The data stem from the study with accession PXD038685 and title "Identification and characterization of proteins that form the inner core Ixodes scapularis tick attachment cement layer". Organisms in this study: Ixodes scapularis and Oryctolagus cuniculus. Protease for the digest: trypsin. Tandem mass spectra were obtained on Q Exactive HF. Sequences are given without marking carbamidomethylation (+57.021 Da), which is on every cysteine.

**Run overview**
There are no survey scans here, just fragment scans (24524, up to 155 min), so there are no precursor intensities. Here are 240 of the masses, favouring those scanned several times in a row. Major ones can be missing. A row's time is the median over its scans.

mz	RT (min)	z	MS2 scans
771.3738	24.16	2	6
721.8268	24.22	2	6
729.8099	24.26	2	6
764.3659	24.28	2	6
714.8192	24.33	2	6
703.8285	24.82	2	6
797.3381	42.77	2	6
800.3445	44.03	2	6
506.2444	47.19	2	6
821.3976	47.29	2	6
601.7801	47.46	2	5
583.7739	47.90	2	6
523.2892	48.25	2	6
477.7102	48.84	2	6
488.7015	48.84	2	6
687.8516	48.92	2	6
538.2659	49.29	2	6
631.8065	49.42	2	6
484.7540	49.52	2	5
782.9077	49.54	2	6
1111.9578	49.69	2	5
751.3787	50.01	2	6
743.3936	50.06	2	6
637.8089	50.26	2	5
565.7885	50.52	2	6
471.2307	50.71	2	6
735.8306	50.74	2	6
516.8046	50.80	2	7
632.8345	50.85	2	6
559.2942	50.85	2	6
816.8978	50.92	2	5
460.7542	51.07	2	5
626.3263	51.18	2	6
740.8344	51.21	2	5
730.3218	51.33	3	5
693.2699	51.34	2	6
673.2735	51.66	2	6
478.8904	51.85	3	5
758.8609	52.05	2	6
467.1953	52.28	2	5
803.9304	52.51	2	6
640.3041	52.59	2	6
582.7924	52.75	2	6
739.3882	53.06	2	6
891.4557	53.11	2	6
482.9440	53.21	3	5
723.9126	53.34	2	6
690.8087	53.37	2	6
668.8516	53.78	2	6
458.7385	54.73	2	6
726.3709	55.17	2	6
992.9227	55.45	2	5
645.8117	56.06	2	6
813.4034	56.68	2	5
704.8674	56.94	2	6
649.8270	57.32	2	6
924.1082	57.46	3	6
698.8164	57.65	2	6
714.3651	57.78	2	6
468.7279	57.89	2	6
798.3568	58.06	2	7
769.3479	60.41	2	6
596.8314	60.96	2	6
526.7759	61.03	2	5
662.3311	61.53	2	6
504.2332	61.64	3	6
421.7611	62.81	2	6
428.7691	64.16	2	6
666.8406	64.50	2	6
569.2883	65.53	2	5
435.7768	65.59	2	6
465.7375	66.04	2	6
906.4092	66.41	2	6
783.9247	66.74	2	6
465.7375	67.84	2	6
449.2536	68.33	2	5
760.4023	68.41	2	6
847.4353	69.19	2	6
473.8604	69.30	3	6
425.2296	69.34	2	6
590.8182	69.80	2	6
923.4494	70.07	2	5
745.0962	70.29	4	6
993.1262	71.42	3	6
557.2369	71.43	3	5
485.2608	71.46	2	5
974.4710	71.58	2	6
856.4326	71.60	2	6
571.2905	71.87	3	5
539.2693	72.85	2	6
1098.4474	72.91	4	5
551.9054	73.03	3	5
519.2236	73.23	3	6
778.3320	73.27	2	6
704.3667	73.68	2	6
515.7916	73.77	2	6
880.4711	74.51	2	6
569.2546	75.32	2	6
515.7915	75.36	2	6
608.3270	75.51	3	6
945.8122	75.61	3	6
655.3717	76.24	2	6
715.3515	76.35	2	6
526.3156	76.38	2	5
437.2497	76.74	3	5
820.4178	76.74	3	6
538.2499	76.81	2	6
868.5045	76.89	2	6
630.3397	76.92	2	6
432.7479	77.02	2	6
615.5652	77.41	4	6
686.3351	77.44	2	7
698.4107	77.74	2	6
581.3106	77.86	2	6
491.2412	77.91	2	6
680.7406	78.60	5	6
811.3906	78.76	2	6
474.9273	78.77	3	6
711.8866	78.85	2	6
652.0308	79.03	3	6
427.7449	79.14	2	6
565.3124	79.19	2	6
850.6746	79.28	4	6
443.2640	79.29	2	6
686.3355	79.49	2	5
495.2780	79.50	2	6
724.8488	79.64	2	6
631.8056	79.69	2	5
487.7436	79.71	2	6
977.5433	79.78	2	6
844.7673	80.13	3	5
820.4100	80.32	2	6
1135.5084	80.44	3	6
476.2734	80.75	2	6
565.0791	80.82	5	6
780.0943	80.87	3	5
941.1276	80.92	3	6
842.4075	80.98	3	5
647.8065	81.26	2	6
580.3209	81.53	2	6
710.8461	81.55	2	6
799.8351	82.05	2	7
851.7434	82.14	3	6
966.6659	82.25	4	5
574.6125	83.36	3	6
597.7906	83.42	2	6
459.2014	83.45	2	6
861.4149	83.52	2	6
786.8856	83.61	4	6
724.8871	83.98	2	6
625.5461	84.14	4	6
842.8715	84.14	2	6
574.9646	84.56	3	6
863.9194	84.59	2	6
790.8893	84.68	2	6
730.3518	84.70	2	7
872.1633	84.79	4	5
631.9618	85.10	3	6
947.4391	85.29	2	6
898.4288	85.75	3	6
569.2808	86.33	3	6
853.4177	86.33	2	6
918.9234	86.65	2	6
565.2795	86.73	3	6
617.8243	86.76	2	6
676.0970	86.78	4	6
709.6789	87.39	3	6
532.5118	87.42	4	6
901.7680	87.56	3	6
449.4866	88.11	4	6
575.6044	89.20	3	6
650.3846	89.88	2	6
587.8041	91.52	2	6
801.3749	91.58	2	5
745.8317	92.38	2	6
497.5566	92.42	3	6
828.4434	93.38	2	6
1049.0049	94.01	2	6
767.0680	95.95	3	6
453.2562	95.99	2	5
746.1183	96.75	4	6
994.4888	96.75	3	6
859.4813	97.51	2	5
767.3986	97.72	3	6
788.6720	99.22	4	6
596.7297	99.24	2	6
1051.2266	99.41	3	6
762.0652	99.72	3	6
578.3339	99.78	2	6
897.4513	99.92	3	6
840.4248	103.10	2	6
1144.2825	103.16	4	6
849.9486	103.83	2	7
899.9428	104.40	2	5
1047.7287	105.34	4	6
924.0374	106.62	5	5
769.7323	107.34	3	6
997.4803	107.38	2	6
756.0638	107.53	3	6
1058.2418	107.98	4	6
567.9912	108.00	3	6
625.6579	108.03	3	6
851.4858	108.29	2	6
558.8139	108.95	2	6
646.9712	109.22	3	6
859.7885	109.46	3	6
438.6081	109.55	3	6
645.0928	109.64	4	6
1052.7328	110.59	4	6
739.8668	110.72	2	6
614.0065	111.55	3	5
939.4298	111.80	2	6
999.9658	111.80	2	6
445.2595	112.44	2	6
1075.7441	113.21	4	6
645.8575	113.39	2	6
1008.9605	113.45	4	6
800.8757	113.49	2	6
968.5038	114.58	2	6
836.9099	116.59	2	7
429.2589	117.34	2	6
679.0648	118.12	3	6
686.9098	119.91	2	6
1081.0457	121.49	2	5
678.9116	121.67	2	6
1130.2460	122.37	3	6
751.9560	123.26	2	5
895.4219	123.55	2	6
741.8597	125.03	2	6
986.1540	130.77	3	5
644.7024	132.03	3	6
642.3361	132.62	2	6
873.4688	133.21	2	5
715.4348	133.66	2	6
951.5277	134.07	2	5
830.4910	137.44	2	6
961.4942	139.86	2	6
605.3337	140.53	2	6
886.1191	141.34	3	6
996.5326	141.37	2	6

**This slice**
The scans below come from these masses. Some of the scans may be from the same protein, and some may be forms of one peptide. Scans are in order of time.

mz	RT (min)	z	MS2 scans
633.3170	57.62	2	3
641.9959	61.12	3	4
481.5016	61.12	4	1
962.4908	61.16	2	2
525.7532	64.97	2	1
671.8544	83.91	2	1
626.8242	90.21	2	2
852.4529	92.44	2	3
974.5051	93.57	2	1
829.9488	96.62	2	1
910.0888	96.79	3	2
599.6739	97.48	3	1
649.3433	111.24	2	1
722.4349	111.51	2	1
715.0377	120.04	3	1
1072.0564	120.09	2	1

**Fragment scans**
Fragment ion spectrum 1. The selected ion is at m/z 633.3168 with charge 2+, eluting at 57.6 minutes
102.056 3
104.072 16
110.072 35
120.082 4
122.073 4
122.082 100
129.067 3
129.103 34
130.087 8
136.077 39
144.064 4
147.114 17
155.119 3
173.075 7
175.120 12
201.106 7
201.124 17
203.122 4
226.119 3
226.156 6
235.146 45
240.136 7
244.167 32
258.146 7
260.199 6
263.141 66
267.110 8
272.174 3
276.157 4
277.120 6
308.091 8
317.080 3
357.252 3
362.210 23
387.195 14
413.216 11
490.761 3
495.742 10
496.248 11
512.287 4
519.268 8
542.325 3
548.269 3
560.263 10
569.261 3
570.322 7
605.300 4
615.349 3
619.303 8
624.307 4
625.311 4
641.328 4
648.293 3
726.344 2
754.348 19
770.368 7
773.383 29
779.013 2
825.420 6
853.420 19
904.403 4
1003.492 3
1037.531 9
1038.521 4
Leading candidate: VYVMPQAGDASK
Probability correct: 0.90
Source protein: Uncharacterized protein (IscW_ISCW022060, B7QB85)
Annotated peaks: [(263.141, "b2"), (235.146, "a2"), (136.077, "immonium Y"), (129.103, "y1-H2O"), (773.383, "y8"), (362.210, "b3"), (147.114, "y1"), (387.195, "y8^2"), (130.087, "y1-NH3"), (624.307, "precursor-H2O^2"), (1003.492, "y10"), (548.269, "y6")]

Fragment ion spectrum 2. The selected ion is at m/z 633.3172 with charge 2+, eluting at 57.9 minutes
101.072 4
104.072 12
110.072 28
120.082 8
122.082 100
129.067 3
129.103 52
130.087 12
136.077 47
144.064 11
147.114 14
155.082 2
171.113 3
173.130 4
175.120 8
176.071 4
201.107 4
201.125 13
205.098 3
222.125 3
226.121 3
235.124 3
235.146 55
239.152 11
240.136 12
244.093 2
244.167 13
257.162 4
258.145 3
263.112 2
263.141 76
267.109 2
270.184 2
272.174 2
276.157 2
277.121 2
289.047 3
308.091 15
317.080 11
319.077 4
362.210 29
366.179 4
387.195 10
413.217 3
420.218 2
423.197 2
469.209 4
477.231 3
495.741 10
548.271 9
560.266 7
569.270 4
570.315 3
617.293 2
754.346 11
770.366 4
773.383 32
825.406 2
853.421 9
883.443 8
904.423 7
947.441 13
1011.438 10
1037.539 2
The same precursor as scan 1 and at about the same time. Shared peaks include scan 1's b2, b3, y1, y6, y8 and y8^2.
Leading candidate: VYVMPQAGDASK
Probability correct: 0.99
Source protein: Uncharacterized protein (IscW_ISCW022060, B7QB85)
Annotated peaks: [(263.141, "b2"), (235.146, "a2"), (129.103, "y1-H2O"), (136.077, "immonium Y"), (773.383, "y8"), (362.210, "b3"), (147.114, "y1"), (130.087, "y1-NH3"), (387.195, "y8^2"), (548.271, "y6"), (904.423, "y9"), (101.072, "immonium Q"), (469.209, "int PQAGD"), (477.231, "y5"), (244.093, "int AGD")]

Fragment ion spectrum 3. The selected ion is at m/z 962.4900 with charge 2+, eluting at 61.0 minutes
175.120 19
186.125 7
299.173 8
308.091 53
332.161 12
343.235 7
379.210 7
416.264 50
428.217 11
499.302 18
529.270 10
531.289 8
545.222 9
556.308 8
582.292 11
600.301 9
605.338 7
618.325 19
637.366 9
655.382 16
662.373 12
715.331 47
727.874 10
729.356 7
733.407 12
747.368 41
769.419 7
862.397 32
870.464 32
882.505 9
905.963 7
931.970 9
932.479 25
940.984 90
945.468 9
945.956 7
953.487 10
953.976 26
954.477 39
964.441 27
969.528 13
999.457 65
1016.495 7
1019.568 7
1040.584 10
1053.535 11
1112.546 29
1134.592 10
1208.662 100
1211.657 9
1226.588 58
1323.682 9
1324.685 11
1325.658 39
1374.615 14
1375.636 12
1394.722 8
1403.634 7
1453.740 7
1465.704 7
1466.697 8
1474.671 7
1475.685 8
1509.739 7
Leading candidate: IGKDDADPAAVHAYGPGLR with an M+1 precursor
Probability correct: 0.90
Source protein: Uncharacterized protein (IscW_ISCW022060, B7QB85)
Annotated peaks: [(1208.662, "y12"), (715.331, "b7"), (954.477, "b10"), (870.464, "y8"), (175.120, "y1"), (499.302, "y5"), (969.528, "y9"), (733.407, "y7"), (662.373, "y6"), (582.292, "b6-H2O"), (1053.535, "b11"), (1324.685, "y13 M+1"), (529.270, "b5"), (1040.584, "y10"), (953.487, "precursor-NH3^2"), (600.301, "b6"), (1323.682, "y13"), (556.308, "y11^2"), (1394.722, "y14"), (379.210, "int AAVH"), (1509.739, "y15")]

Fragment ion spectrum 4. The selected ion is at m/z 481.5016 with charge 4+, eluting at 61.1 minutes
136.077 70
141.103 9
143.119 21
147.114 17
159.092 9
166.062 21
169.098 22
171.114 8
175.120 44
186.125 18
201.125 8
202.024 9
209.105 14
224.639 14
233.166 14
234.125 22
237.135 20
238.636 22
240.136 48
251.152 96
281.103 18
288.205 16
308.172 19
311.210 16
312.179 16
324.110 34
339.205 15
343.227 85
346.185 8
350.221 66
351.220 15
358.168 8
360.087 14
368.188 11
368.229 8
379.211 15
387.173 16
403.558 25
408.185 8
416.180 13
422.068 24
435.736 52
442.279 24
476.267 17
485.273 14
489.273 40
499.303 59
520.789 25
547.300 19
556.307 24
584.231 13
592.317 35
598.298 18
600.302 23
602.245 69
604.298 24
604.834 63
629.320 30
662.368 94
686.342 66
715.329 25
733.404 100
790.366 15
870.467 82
Leading candidate: IGKDDADPAAVHAYGPGLR
Probability correct: 0.99
Source protein: Uncharacterized protein (IscW_ISCW022060, B7QB85)
Annotated peaks: [(733.404, "y7"), (662.368, "y6"), (870.467, "y8"), (136.077, "immonium Y"), (604.834, "y12^2"), (499.303, "y5"), (435.736, "y8^2"), (240.136, "int PAA"), (175.120, "y1"), (520.789, "y10^2"), (403.558, "y12^3"), (715.329, "b7"), (442.279, "y4"), (556.307, "y11^2"), (600.302, "b6"), (169.098, "int PA"), (143.119, "a2"), (237.135, "int VH"), (308.172, "int AVH"), (547.300, "int PAAVHA"), (186.125, "int GK"), (476.267, "int PAAVH"), (288.205, "y2"), (339.205, "int PAAV"), (379.211, "int AAVH"), (209.105, "int HA"), (485.273, "y9^2"), (416.180, "int GKDD"), (141.103, "b3-H2O^2"), (358.168, "b7^2"), (171.114, "b2")]

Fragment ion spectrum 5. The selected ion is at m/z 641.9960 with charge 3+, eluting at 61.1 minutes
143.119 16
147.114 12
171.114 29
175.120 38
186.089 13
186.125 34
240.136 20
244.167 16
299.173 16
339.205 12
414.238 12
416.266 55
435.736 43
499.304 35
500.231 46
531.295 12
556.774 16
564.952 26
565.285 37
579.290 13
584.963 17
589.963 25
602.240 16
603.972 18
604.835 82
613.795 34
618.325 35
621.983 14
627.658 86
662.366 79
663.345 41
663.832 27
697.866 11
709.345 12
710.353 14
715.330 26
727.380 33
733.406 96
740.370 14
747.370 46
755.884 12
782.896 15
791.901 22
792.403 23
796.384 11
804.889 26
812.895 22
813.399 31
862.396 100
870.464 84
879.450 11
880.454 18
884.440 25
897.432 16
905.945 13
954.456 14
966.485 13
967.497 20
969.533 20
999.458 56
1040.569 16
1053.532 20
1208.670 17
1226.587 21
Leading candidate: IGKDDADPAAVHAYGPGLR with an M+1 precursor
Probability correct: 0.90
Source protein: Uncharacterized protein (IscW_ISCW022060, B7QB85)
Annotated peaks: [(733.406, "y7"), (870.464, "y8"), (604.835, "y12^2"), (662.366, "y6"), (435.736, "y8^2"), (175.120, "y1"), (499.304, "y5"), (813.399, "y16^2 M+1"), (171.114, "b2"), (715.330, "b7"), (812.895, "y16^2"), (969.533, "y9"), (240.136, "int PAA"), (1053.532, "b11"), (603.972, "y18^3"), (584.963, "y17^3"), (1208.670, "y12"), (143.119, "a2"), (1040.569, "y10"), (954.456, "b10"), (339.205, "int PAAV"), (414.238, "b4"), (697.866, "y14^2")]

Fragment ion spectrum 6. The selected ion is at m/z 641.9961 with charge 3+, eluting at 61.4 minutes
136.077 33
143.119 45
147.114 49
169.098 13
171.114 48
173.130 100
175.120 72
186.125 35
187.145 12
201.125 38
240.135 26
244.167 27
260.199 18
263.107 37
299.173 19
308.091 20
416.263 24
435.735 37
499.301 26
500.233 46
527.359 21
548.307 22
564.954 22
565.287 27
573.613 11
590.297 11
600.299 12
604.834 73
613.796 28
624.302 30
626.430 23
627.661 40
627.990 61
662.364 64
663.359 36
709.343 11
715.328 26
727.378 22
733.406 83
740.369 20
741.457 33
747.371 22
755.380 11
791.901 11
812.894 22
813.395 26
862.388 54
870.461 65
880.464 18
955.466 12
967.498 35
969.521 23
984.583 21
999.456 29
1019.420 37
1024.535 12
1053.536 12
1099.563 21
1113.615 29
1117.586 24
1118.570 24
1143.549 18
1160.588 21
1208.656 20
Leading candidate: IGKDDADPAAVHAYGPGLR with an M+1 precursor
Probability correct: 0.90
Source protein: Uncharacterized protein (IscW_ISCW022060, B7QB85)
Annotated peaks: [(733.406, "y7"), (604.834, "y12^2"), (175.120, "y1"), (870.461, "y8"), (662.364, "y6"), (171.114, "b2"), (143.119, "a2"), (435.735, "y8^2"), (136.077, "immonium Y"), (813.395, "y16^2 M+1"), (240.135, "int PAA"), (715.328, "b7"), (499.301, "y5"), (812.894, "y16^2"), (1208.656, "y12"), (1053.536, "b11"), (600.299, "b6"), (755.380, "y15^2")]

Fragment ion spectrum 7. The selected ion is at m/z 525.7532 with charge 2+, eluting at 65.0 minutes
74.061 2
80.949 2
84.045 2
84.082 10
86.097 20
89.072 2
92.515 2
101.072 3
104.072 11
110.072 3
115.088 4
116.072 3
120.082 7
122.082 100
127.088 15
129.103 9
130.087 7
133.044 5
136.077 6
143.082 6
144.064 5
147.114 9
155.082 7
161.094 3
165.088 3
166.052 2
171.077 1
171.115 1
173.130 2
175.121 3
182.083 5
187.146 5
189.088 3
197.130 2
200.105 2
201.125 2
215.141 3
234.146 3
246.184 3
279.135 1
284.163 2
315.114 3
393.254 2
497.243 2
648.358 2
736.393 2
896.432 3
Leading candidate: GPCDEVFVK
Probability correct: 0.99
Source protein: Uncharacterized protein (IscW_ISCW022060, B7QB85)
Annotated peaks: [(127.088, "a2"), (84.082, "immonium K-NH3"), (129.103, "y1-H2O"), (147.114, "y1"), (155.082, "b2"), (130.087, "y1-NH3"), (120.082, "immonium F"), (133.044, "immonium C(cam)"), (896.432, "y7"), (315.114, "b3"), (246.184, "y2"), (393.254, "y3"), (736.393, "y6"), (84.045, "immonium E-H2O"), (497.243, "y8^2")]

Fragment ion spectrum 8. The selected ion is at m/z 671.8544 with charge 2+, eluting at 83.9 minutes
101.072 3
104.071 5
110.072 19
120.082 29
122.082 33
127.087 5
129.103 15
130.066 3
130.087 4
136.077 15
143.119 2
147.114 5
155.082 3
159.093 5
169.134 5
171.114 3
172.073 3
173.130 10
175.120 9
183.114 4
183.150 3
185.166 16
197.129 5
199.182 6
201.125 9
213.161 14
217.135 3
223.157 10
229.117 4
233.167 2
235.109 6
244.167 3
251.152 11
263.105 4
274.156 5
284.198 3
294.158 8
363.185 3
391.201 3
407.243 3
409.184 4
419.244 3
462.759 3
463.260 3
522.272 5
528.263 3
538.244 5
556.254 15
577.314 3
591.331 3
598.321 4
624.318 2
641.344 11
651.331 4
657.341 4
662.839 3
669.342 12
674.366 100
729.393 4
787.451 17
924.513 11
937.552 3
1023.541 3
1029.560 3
Leading candidate: FN[+0.9840]GVHIPASPFR
Probability correct: 0.99
Source protein: Uncharacterized protein (IscW_ISCW022060, B7QB85)
Annotated peaks: [(674.366, "y6"), (120.082, "immonium F"), (110.072, "immonium H"), (787.451, "y7"), (556.254, "b5"), (669.342, "b6"), (641.344, "a6"), (251.152, "int HI"), (924.513, "y8"), (223.157, "int HI-CO"), (175.120, "y1"), (294.158, "int GVH"), (235.109, "a2"), (538.244, "b5-H2O"), (657.341, "y6-NH3"), (598.321, "y11^2"), (263.105, "b2"), (651.331, "b6-H2O"), (409.184, "int N[+0.9840]GVH"), (463.260, "y8^2 M+1"), (528.263, "a5"), (419.244, "y3"), (462.759, "y8^2"), (577.314, "y5"), (407.243, "int GVHI")]

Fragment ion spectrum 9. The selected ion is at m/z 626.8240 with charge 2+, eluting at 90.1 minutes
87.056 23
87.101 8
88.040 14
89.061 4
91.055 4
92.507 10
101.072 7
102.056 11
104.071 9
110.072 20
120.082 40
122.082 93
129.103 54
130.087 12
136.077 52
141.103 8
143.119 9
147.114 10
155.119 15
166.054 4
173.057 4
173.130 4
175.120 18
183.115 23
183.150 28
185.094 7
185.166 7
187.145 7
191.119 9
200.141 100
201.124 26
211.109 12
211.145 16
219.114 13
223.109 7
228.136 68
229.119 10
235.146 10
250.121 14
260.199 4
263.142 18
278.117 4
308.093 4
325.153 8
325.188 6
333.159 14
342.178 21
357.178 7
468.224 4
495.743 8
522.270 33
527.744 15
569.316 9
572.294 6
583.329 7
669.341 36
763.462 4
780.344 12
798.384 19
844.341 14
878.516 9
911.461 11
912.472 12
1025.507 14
Leading candidate: NLNLEFPSYR
Probability correct: 0.99
Source protein: Tubulin alpha chain (A0A4D5S263)
Annotated peaks: [(200.141, "a2"), (228.136, "b2"), (136.077, "immonium Y"), (120.082, "immonium F"), (669.341, "y5"), (522.270, "y4"), (87.056, "a1"), (342.178, "b3"), (798.384, "y6"), (175.120, "y1"), (1025.507, "y8"), (912.472, "y7 M+1"), (211.109, "b2-NH3"), (911.461, "y7"), (102.056, "immonium E"), (325.153, "b3-NH3"), (357.178, "int NLE"), (185.094, "int PS")]

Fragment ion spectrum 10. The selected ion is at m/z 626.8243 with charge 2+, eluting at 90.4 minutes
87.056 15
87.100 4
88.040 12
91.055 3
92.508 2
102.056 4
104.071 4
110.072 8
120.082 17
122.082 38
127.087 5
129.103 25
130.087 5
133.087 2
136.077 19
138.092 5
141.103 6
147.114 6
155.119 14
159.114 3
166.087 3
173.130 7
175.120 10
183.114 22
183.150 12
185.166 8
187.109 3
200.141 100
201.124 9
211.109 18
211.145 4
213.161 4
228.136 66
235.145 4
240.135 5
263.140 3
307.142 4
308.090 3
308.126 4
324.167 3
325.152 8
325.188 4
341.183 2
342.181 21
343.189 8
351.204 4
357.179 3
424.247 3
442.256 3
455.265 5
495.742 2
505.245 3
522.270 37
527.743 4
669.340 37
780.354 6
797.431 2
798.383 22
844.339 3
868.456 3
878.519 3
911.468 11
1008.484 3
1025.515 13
Same precursor as scan 9 and at about the same time. Shared peaks include that scan's b2, b3, y1, y4, y5, y6, y7 and y8.
Leading candidate: NLNLEFPSYR
Probability correct: 0.99
Source protein: Tubulin alpha chain (A0A4D5S263)
Annotated peaks: [(200.141, "a2"), (228.136, "b2"), (669.340, "y5"), (522.270, "y4"), (798.383, "y6"), (342.181, "b3"), (136.077, "immonium Y"), (211.109, "b2-NH3"), (120.082, "immonium F"), (87.056, "a1"), (1025.515, "y8"), (911.468, "y7"), (175.120, "y1"), (325.152, "b3-NH3"), (455.265, "b4"), (102.056, "immonium E"), (1008.484, "y8-NH3"), (505.245, "y4-NH3"), (357.179, "int NLE"), (324.167, "b3-H2O")]

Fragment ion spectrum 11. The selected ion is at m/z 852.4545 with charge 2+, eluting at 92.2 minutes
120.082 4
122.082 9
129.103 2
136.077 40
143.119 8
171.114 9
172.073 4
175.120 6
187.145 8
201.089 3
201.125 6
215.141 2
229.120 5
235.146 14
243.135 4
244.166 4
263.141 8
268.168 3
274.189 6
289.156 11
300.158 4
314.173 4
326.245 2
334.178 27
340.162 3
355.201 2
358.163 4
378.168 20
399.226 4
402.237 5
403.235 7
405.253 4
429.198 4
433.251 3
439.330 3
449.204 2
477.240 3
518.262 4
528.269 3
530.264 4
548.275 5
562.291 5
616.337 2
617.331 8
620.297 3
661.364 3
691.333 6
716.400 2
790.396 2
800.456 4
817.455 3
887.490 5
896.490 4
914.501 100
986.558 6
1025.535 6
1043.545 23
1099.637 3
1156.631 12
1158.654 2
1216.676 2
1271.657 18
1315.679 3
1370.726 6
Leading candidate: AVYVDLEPTVVDEVR
Probability correct: 0.99
Source protein: Tubulin alpha chain (A0A4D5S263)
Annotated peaks: [(914.501, "y8"), (136.077, "immonium Y"), (334.178, "b3"), (1043.545, "y9"), (378.168, "int YVD"), (1271.657, "y11"), (235.146, "int VY-CO"), (1156.631, "y10"), (171.114, "b2"), (263.141, "int VY"), (143.119, "a2"), (617.331, "y5"), (403.235, "y3"), (274.189, "y2"), (201.125, "int TV"), (175.120, "y1"), (1025.535, "y9-H2O"), (1370.726, "y12"), (229.120, "int DL"), (548.275, "b5"), (358.163, "int DLE"), (518.262, "y4"), (243.135, "int LE"), (314.173, "int VVD"), (530.264, "b5-H2O"), (896.490, "y8-H2O"), (405.253, "a4"), (433.251, "b4"), (661.364, "b6"), (477.240, "int VYVD"), (817.455, "y7"), (215.141, "int LE-CO"), (716.400, "y6")]

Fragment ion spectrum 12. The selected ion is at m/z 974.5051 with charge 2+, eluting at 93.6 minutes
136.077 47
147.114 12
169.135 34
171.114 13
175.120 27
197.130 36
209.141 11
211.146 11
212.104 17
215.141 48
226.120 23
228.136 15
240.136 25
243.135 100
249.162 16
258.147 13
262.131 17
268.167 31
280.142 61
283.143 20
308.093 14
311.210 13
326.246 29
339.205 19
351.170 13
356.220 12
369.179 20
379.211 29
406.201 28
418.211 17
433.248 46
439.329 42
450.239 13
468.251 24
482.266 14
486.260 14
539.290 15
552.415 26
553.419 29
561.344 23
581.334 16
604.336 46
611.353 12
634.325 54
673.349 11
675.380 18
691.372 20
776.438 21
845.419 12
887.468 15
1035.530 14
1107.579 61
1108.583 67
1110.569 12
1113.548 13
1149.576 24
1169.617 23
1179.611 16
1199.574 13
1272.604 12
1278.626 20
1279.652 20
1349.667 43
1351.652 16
Leading candidate: IELGSVAENMQTNKPVAF
Probability correct: 0.99
Source protein: Uncharacterized protein (IscW_ISCW022060, B7QB85)
Annotated peaks: [(243.135, "b2"), (215.141, "a2"), (433.248, "y4"), (1349.667, "y12"), (268.167, "int PVA"), (240.136, "int LGS-H2O"), (1149.576, "y10"), (561.344, "y5"), (776.438, "y7"), (1278.626, "y11"), (675.380, "y6"), (581.334, "b6-H2O"), (887.468, "y8-NH3"), (1035.530, "y9"), (482.266, "b5-H2O"), (258.147, "int LGS"), (356.220, "b3")]

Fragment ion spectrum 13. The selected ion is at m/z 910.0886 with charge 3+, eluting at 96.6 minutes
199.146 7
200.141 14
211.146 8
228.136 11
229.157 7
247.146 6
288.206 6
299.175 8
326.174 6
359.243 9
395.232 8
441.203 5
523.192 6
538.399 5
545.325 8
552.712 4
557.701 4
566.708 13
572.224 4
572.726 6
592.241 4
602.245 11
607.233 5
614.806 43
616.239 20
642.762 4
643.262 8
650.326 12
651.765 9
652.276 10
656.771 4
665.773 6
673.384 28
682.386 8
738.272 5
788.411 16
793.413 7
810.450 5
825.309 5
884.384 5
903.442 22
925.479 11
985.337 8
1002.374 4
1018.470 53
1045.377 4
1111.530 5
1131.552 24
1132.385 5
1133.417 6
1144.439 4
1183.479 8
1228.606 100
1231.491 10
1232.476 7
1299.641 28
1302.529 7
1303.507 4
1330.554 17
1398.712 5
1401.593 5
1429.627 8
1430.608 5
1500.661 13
Leading candidate: VVSPSGHEDDCFVAPLDDDQWALR
Probability correct: 0.99
Source protein: Uncharacterized protein (IscW_ISCW022060, B7QB85)
Annotated peaks: [(1228.606, "y10"), (1018.470, "y8"), (614.806, "y10^2"), (1299.641, "y11"), (673.384, "y5"), (1131.552, "y9"), (903.442, "y7"), (1330.554, "b12"), (788.411, "y6"), (1500.661, "b14"), (650.326, "y11^2"), (359.243, "y3"), (545.325, "y4"), (1183.479, "b11"), (1429.627, "b13"), (211.146, "int PL"), (199.146, "b2"), (665.773, "b12^2"), (288.206, "y2"), (247.146, "int FV"), (326.174, "int PLD"), (441.203, "int PLDD"), (1398.712, "y12"), (592.241, "b11^2"), (656.771, "b12-H2O^2")]

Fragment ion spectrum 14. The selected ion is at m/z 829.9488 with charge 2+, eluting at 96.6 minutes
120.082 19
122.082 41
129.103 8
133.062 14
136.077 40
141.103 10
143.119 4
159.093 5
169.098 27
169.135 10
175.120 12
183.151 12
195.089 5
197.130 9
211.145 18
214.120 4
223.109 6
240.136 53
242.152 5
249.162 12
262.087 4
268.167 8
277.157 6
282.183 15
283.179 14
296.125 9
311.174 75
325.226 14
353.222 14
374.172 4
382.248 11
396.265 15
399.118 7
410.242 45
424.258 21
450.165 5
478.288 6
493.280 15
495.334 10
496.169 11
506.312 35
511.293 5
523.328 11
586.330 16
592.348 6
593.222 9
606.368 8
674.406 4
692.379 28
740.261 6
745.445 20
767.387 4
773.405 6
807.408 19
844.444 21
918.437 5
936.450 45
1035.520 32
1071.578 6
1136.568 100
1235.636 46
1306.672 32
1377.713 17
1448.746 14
Leading candidate: IPAAAVTVEDADFLAR
Probability correct: 0.99
Source protein: Carboxypeptidase Q (A0A4D5S1T4)
Annotated peaks: [(1136.568, "y10"), (311.174, "int PAAA"), (240.136, "int PAA"), (1235.636, "y11"), (936.450, "y8"), (410.242, "int PAAAV"), (506.312, "y4"), (1035.520, "y9"), (1306.672, "y12"), (692.379, "y6"), (169.098, "int PA"), (424.258, "b5"), (807.408, "y7"), (120.082, "immonium F"), (211.145, "b2"), (1377.713, "y13"), (282.183, "b3"), (396.265, "a5"), (353.222, "b4"), (1448.746, "y14"), (325.226, "a4"), (183.151, "a2"), (175.120, "y1"), (523.328, "b6"), (141.103, "int PA-CO"), (495.334, "a6"), (606.368, "b7-H2O"), (773.405, "y15^2"), (242.152, "int AAV"), (511.293, "int PAAAVT"), (918.437, "y8-H2O"), (214.120, "int AAA")]

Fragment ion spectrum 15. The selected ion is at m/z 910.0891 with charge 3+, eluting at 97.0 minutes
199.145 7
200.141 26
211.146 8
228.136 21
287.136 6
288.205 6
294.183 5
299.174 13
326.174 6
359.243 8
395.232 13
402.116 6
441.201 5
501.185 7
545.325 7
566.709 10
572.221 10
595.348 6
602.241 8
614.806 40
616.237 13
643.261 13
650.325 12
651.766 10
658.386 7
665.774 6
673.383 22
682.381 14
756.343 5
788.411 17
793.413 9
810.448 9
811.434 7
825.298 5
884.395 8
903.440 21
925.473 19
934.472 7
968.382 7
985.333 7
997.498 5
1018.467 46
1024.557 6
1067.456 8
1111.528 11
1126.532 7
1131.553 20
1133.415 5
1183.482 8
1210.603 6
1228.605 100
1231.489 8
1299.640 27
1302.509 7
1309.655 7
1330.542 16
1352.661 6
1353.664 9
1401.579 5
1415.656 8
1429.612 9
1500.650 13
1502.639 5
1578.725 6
The same precursor as scan 13 and at about the same time. Recurring here: scan 13's y6, y7, y8, y9, y10, y10^2, y11 and y11^2.
Leading candidate: VVSPSGHEDDCFVAPLDDDQWALR
Probability correct: 0.99
Source protein: Uncharacterized protein (IscW_ISCW022060, B7QB85)
Annotated peaks: [(1228.605, "y10"), (1018.467, "y8"), (614.806, "y10^2"), (1299.640, "y11"), (673.383, "y5"), (903.440, "y7"), (1131.553, "y9"), (788.411, "y6"), (1330.542, "b12"), (1500.650, "b14"), (650.325, "y11^2"), (1429.612, "b13"), (1183.482, "b11"), (211.146, "int PL"), (359.243, "y3"), (199.145, "b2"), (545.325, "y4"), (326.174, "int PLD"), (1210.603, "y10-H2O"), (665.774, "b12^2"), (288.205, "y2"), (441.201, "int PLDD")]

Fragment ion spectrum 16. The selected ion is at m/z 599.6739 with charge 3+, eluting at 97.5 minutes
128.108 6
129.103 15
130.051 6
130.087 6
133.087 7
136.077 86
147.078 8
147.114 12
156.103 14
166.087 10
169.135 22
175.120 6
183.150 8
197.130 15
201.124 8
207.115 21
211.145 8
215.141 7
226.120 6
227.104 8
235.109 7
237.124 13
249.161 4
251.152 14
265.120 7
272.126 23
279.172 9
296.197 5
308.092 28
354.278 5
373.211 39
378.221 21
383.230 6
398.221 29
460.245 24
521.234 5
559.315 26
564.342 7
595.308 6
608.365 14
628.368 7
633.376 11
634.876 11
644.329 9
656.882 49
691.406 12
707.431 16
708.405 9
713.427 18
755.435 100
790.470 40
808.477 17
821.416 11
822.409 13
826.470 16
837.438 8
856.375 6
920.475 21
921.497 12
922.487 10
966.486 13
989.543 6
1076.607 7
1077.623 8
Leading candidate: IHFPLVTYAPVVSPEK
Probability correct: 0.99
Source protein: Tubulin alpha chain (A0A4D5S263)
Annotated peaks: [(755.435, "y7"), (136.077, "immonium Y"), (790.470, "b7-H2O"), (373.211, "y3"), (398.221, "b3"), (559.315, "y5"), (460.245, "y4"), (169.135, "int PV-CO"), (378.221, "y7^2"), (207.115, "int YA-CO"), (808.477, "b7"), (826.470, "y8"), (707.431, "b6"), (129.103, "y1-H2O"), (197.130, "int PV"), (251.152, "b2"), (608.365, "b5"), (237.124, "int TY-CO"), (147.114, "y1"), (227.104, "int PE"), (211.145, "int PL"), (183.150, "int PL-CO"), (201.124, "int VT"), (235.109, "int YA"), (265.120, "int TY"), (130.087, "y1-NH3"), (989.543, "y9"), (383.230, "int PVVS"), (296.197, "int PVV")]

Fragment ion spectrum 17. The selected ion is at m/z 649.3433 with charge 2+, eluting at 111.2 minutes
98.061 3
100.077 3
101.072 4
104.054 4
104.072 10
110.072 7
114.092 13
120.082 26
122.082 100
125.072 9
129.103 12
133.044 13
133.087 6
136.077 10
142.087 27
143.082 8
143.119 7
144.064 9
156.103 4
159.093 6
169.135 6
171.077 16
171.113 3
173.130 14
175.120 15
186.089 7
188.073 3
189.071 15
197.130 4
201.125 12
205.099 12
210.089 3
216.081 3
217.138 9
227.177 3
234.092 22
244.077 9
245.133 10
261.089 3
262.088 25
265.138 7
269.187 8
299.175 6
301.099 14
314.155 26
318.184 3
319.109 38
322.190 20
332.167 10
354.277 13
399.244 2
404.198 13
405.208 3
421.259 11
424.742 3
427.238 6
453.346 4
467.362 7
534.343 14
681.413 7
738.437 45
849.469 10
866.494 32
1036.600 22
Leading candidate: CTGLQGFLVFR
Probability correct: 0.99
Source protein: a variant or close relative of Tubulin alpha chain (A0A4D5S263)
Annotated peaks: [(738.437, "y6"), (319.109, "b3"), (866.494, "y7"), (120.082, "immonium F"), (262.088, "b2"), (1036.600, "y9"), (234.092, "a2"), (322.190, "y2"), (175.120, "y1"), (301.099, "b3-H2O"), (534.343, "y4"), (133.044, "a1"), (205.099, "int GF"), (421.259, "y3"), (849.469, "y7-NH3"), (244.077, "b2-H2O"), (681.413, "y5"), (143.119, "int GL-CO"), (186.089, "int QG"), (299.175, "int GLQ"), (101.072, "immonium Q"), (171.113, "int GL"), (318.184, "int GFL")]

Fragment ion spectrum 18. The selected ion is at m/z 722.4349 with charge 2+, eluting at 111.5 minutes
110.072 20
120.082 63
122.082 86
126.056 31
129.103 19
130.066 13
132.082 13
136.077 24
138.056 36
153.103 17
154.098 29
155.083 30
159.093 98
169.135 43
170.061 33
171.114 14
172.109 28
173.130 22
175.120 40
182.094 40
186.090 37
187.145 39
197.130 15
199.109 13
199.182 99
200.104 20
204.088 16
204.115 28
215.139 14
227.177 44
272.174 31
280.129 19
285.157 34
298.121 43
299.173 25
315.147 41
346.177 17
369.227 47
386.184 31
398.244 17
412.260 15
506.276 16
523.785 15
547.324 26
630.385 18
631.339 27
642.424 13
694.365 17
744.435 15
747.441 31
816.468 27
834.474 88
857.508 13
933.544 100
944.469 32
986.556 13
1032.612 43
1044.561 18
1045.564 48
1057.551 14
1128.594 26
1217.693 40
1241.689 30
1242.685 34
Leading candidate: LIGQVVSSITASLR
Probability correct: 0.99
Source protein: Tubulin alpha chain (A0A4D5S263)
Annotated peaks: [(933.544, "y9"), (199.182, "a2"), (834.474, "y8"), (227.177, "b2"), (1032.612, "y10"), (1217.693, "y12"), (175.120, "y1"), (285.157, "int GQV"), (747.441, "y7"), (816.468, "y8-H2O"), (547.324, "y5"), (299.173, "int IGQ"), (398.244, "int IGQV"), (412.260, "b4")]

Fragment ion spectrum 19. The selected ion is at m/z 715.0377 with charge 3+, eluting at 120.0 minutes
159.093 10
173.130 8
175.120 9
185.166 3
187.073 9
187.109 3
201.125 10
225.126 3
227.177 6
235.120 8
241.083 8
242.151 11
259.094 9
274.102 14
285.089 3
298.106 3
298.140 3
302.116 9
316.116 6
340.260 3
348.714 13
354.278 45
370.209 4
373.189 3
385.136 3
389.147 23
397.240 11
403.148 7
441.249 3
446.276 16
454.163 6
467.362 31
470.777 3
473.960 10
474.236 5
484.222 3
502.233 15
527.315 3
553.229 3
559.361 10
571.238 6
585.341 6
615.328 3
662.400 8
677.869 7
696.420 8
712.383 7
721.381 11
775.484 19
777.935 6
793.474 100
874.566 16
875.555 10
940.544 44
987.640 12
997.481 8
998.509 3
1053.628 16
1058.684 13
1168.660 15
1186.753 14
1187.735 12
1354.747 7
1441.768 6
Leading candidate: SGEESVLSWDIFPHLSLAR
Probability correct: 0.99
Source protein: alkaline phosphatase (A0A4D5RS72)
Annotated peaks: [(793.474, "y7"), (940.544, "y8"), (389.147, "int SWD"), (446.276, "y4"), (1053.628, "y9"), (1168.660, "y10"), (502.233, "int LSWD"), (274.102, "b3"), (348.714, "y6^2"), (397.240, "y7^2"), (721.381, "y12^2"), (559.361, "y5"), (159.093, "immonium W"), (201.125, "int LS"), (302.116, "int WD"), (175.120, "y1"), (187.073, "int GE"), (259.094, "int EE"), (173.130, "int LS-CO"), (241.083, "int EE-H2O"), (235.120, "int PH"), (696.420, "y6"), (677.869, "y11^2"), (403.148, "b4"), (712.383, "y12-H2O^2"), (1354.747, "y11"), (777.935, "y13^2"), (1441.768, "y12"), (316.116, "int GEE"), (571.238, "b6-H2O"), (470.777, "y8^2"), (385.136, "b4-H2O"), (527.315, "y9^2"), (298.106, "int GEE-H2O"), (187.109, "int SV")]

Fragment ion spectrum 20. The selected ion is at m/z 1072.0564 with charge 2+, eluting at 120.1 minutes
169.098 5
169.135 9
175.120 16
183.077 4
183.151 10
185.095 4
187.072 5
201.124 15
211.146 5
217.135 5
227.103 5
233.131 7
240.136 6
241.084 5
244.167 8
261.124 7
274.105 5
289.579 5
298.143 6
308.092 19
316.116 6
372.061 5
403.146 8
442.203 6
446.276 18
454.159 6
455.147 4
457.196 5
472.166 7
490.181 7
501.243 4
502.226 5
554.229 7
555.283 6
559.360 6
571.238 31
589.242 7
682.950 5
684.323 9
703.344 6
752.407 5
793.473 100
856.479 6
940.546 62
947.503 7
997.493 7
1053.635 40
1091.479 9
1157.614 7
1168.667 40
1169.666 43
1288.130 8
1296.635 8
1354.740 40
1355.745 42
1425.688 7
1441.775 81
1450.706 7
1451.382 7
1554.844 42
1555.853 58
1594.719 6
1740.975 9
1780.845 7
Same neutral mass as scan 19, in a different charge state and at about the same time. Shared peaks include scan 19's y4, y5, y7, y8, y9, y10, y11 and y12.
Leading candidate: SGEESVLSWDIFPHLSLAR
Probability correct: 0.99
Source protein: alkaline phosphatase (A0A4D5RS72)
Annotated peaks: [(793.473, "y7"), (1441.775, "y12"), (940.546, "y8"), (1555.853, "y13 M+1"), (1169.666, "y10 M+1"), (1355.745, "y11 M+1"), (1554.844, "y13"), (1354.740, "y11"), (1053.635, "y9"), (1168.667, "y10"), (571.238, "b6-H2O"), (446.276, "y4"), (175.120, "y1"), (201.124, "int LS"), (684.323, "b7-H2O"), (1740.975, "y15"), (403.146, "b4"), (589.242, "b6"), (490.181, "b5"), (472.166, "b5-H2O"), (316.116, "int GEE"), (559.360, "y5"), (274.105, "b3"), (187.072, "int GE")]

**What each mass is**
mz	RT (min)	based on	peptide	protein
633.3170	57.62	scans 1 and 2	VYVMPQAGDASK	Uncharacterized protein (B7QB85)
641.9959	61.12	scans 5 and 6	IGKDDADPAAVHAYGPGLR with an M+1 precursor	Uncharacterized protein (B7QB85)
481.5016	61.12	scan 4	IGKDDADPAAVHAYGPGLR	Uncharacterized protein (B7QB85)
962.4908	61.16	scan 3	IGKDDADPAAVHAYGPGLR with an M+1 precursor	Uncharacterized protein (B7QB85)
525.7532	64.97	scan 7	GPCDEVFVK	Uncharacterized protein (B7QB85)
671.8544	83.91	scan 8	FN[+0.9840]GVHIPASPFR	Uncharacterized protein (B7QB85)
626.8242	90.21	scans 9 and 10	NLNLEFPSYR	Tubulin alpha chain (A0A4D5S263)
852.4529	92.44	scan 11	AVYVDLEPTVVDEVR	Tubulin alpha chain (A0A4D5S263)
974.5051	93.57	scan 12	IELGSVAENMQTNKPVAF	Uncharacterized protein (B7QB85)
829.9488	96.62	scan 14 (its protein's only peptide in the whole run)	IPAAAVTVEDADFLAR	Carboxypeptidase Q (A0A4D5S1T4) (rests on one peptide)
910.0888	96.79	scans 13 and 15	VVSPSGHEDDCFVAPLDDDQWALR	Uncharacterized protein (B7QB85)
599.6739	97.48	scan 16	IHFPLVTYAPVVSPEK	Tubulin alpha chain (A0A4D5S263)
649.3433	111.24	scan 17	CTGLQGFLVFR	a variant or close relative of Tubulin alpha chain (A0A4D5S263)
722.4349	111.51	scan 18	LIGQVVSSITASLR	Tubulin alpha chain (A0A4D5S263)
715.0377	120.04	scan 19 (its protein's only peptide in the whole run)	SGEESVLSWDIFPHLSLAR	alkaline phosphatase (A0A4D5RS72) (rests on one peptide)
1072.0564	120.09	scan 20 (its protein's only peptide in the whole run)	SGEESVLSWDIFPHLSLAR	alkaline phosphatase (A0A4D5RS72) (rests on one peptide)

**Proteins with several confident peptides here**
- Scans 1, 2, 3, 4, 5, 6, 7, 8, 12, 13 and 15: 6 peptides of Uncharacterized protein (IscW_ISCW022060, B7QB85). These scans cover residues 515-544, 559-582, 597-608, 611-629 and 786-794 of its 834 residues.
- Scans 9, 10, 11, 16, 17 and 18: 5 peptides of Tubulin alpha chain (A0A4D5S263) or of its close relatives.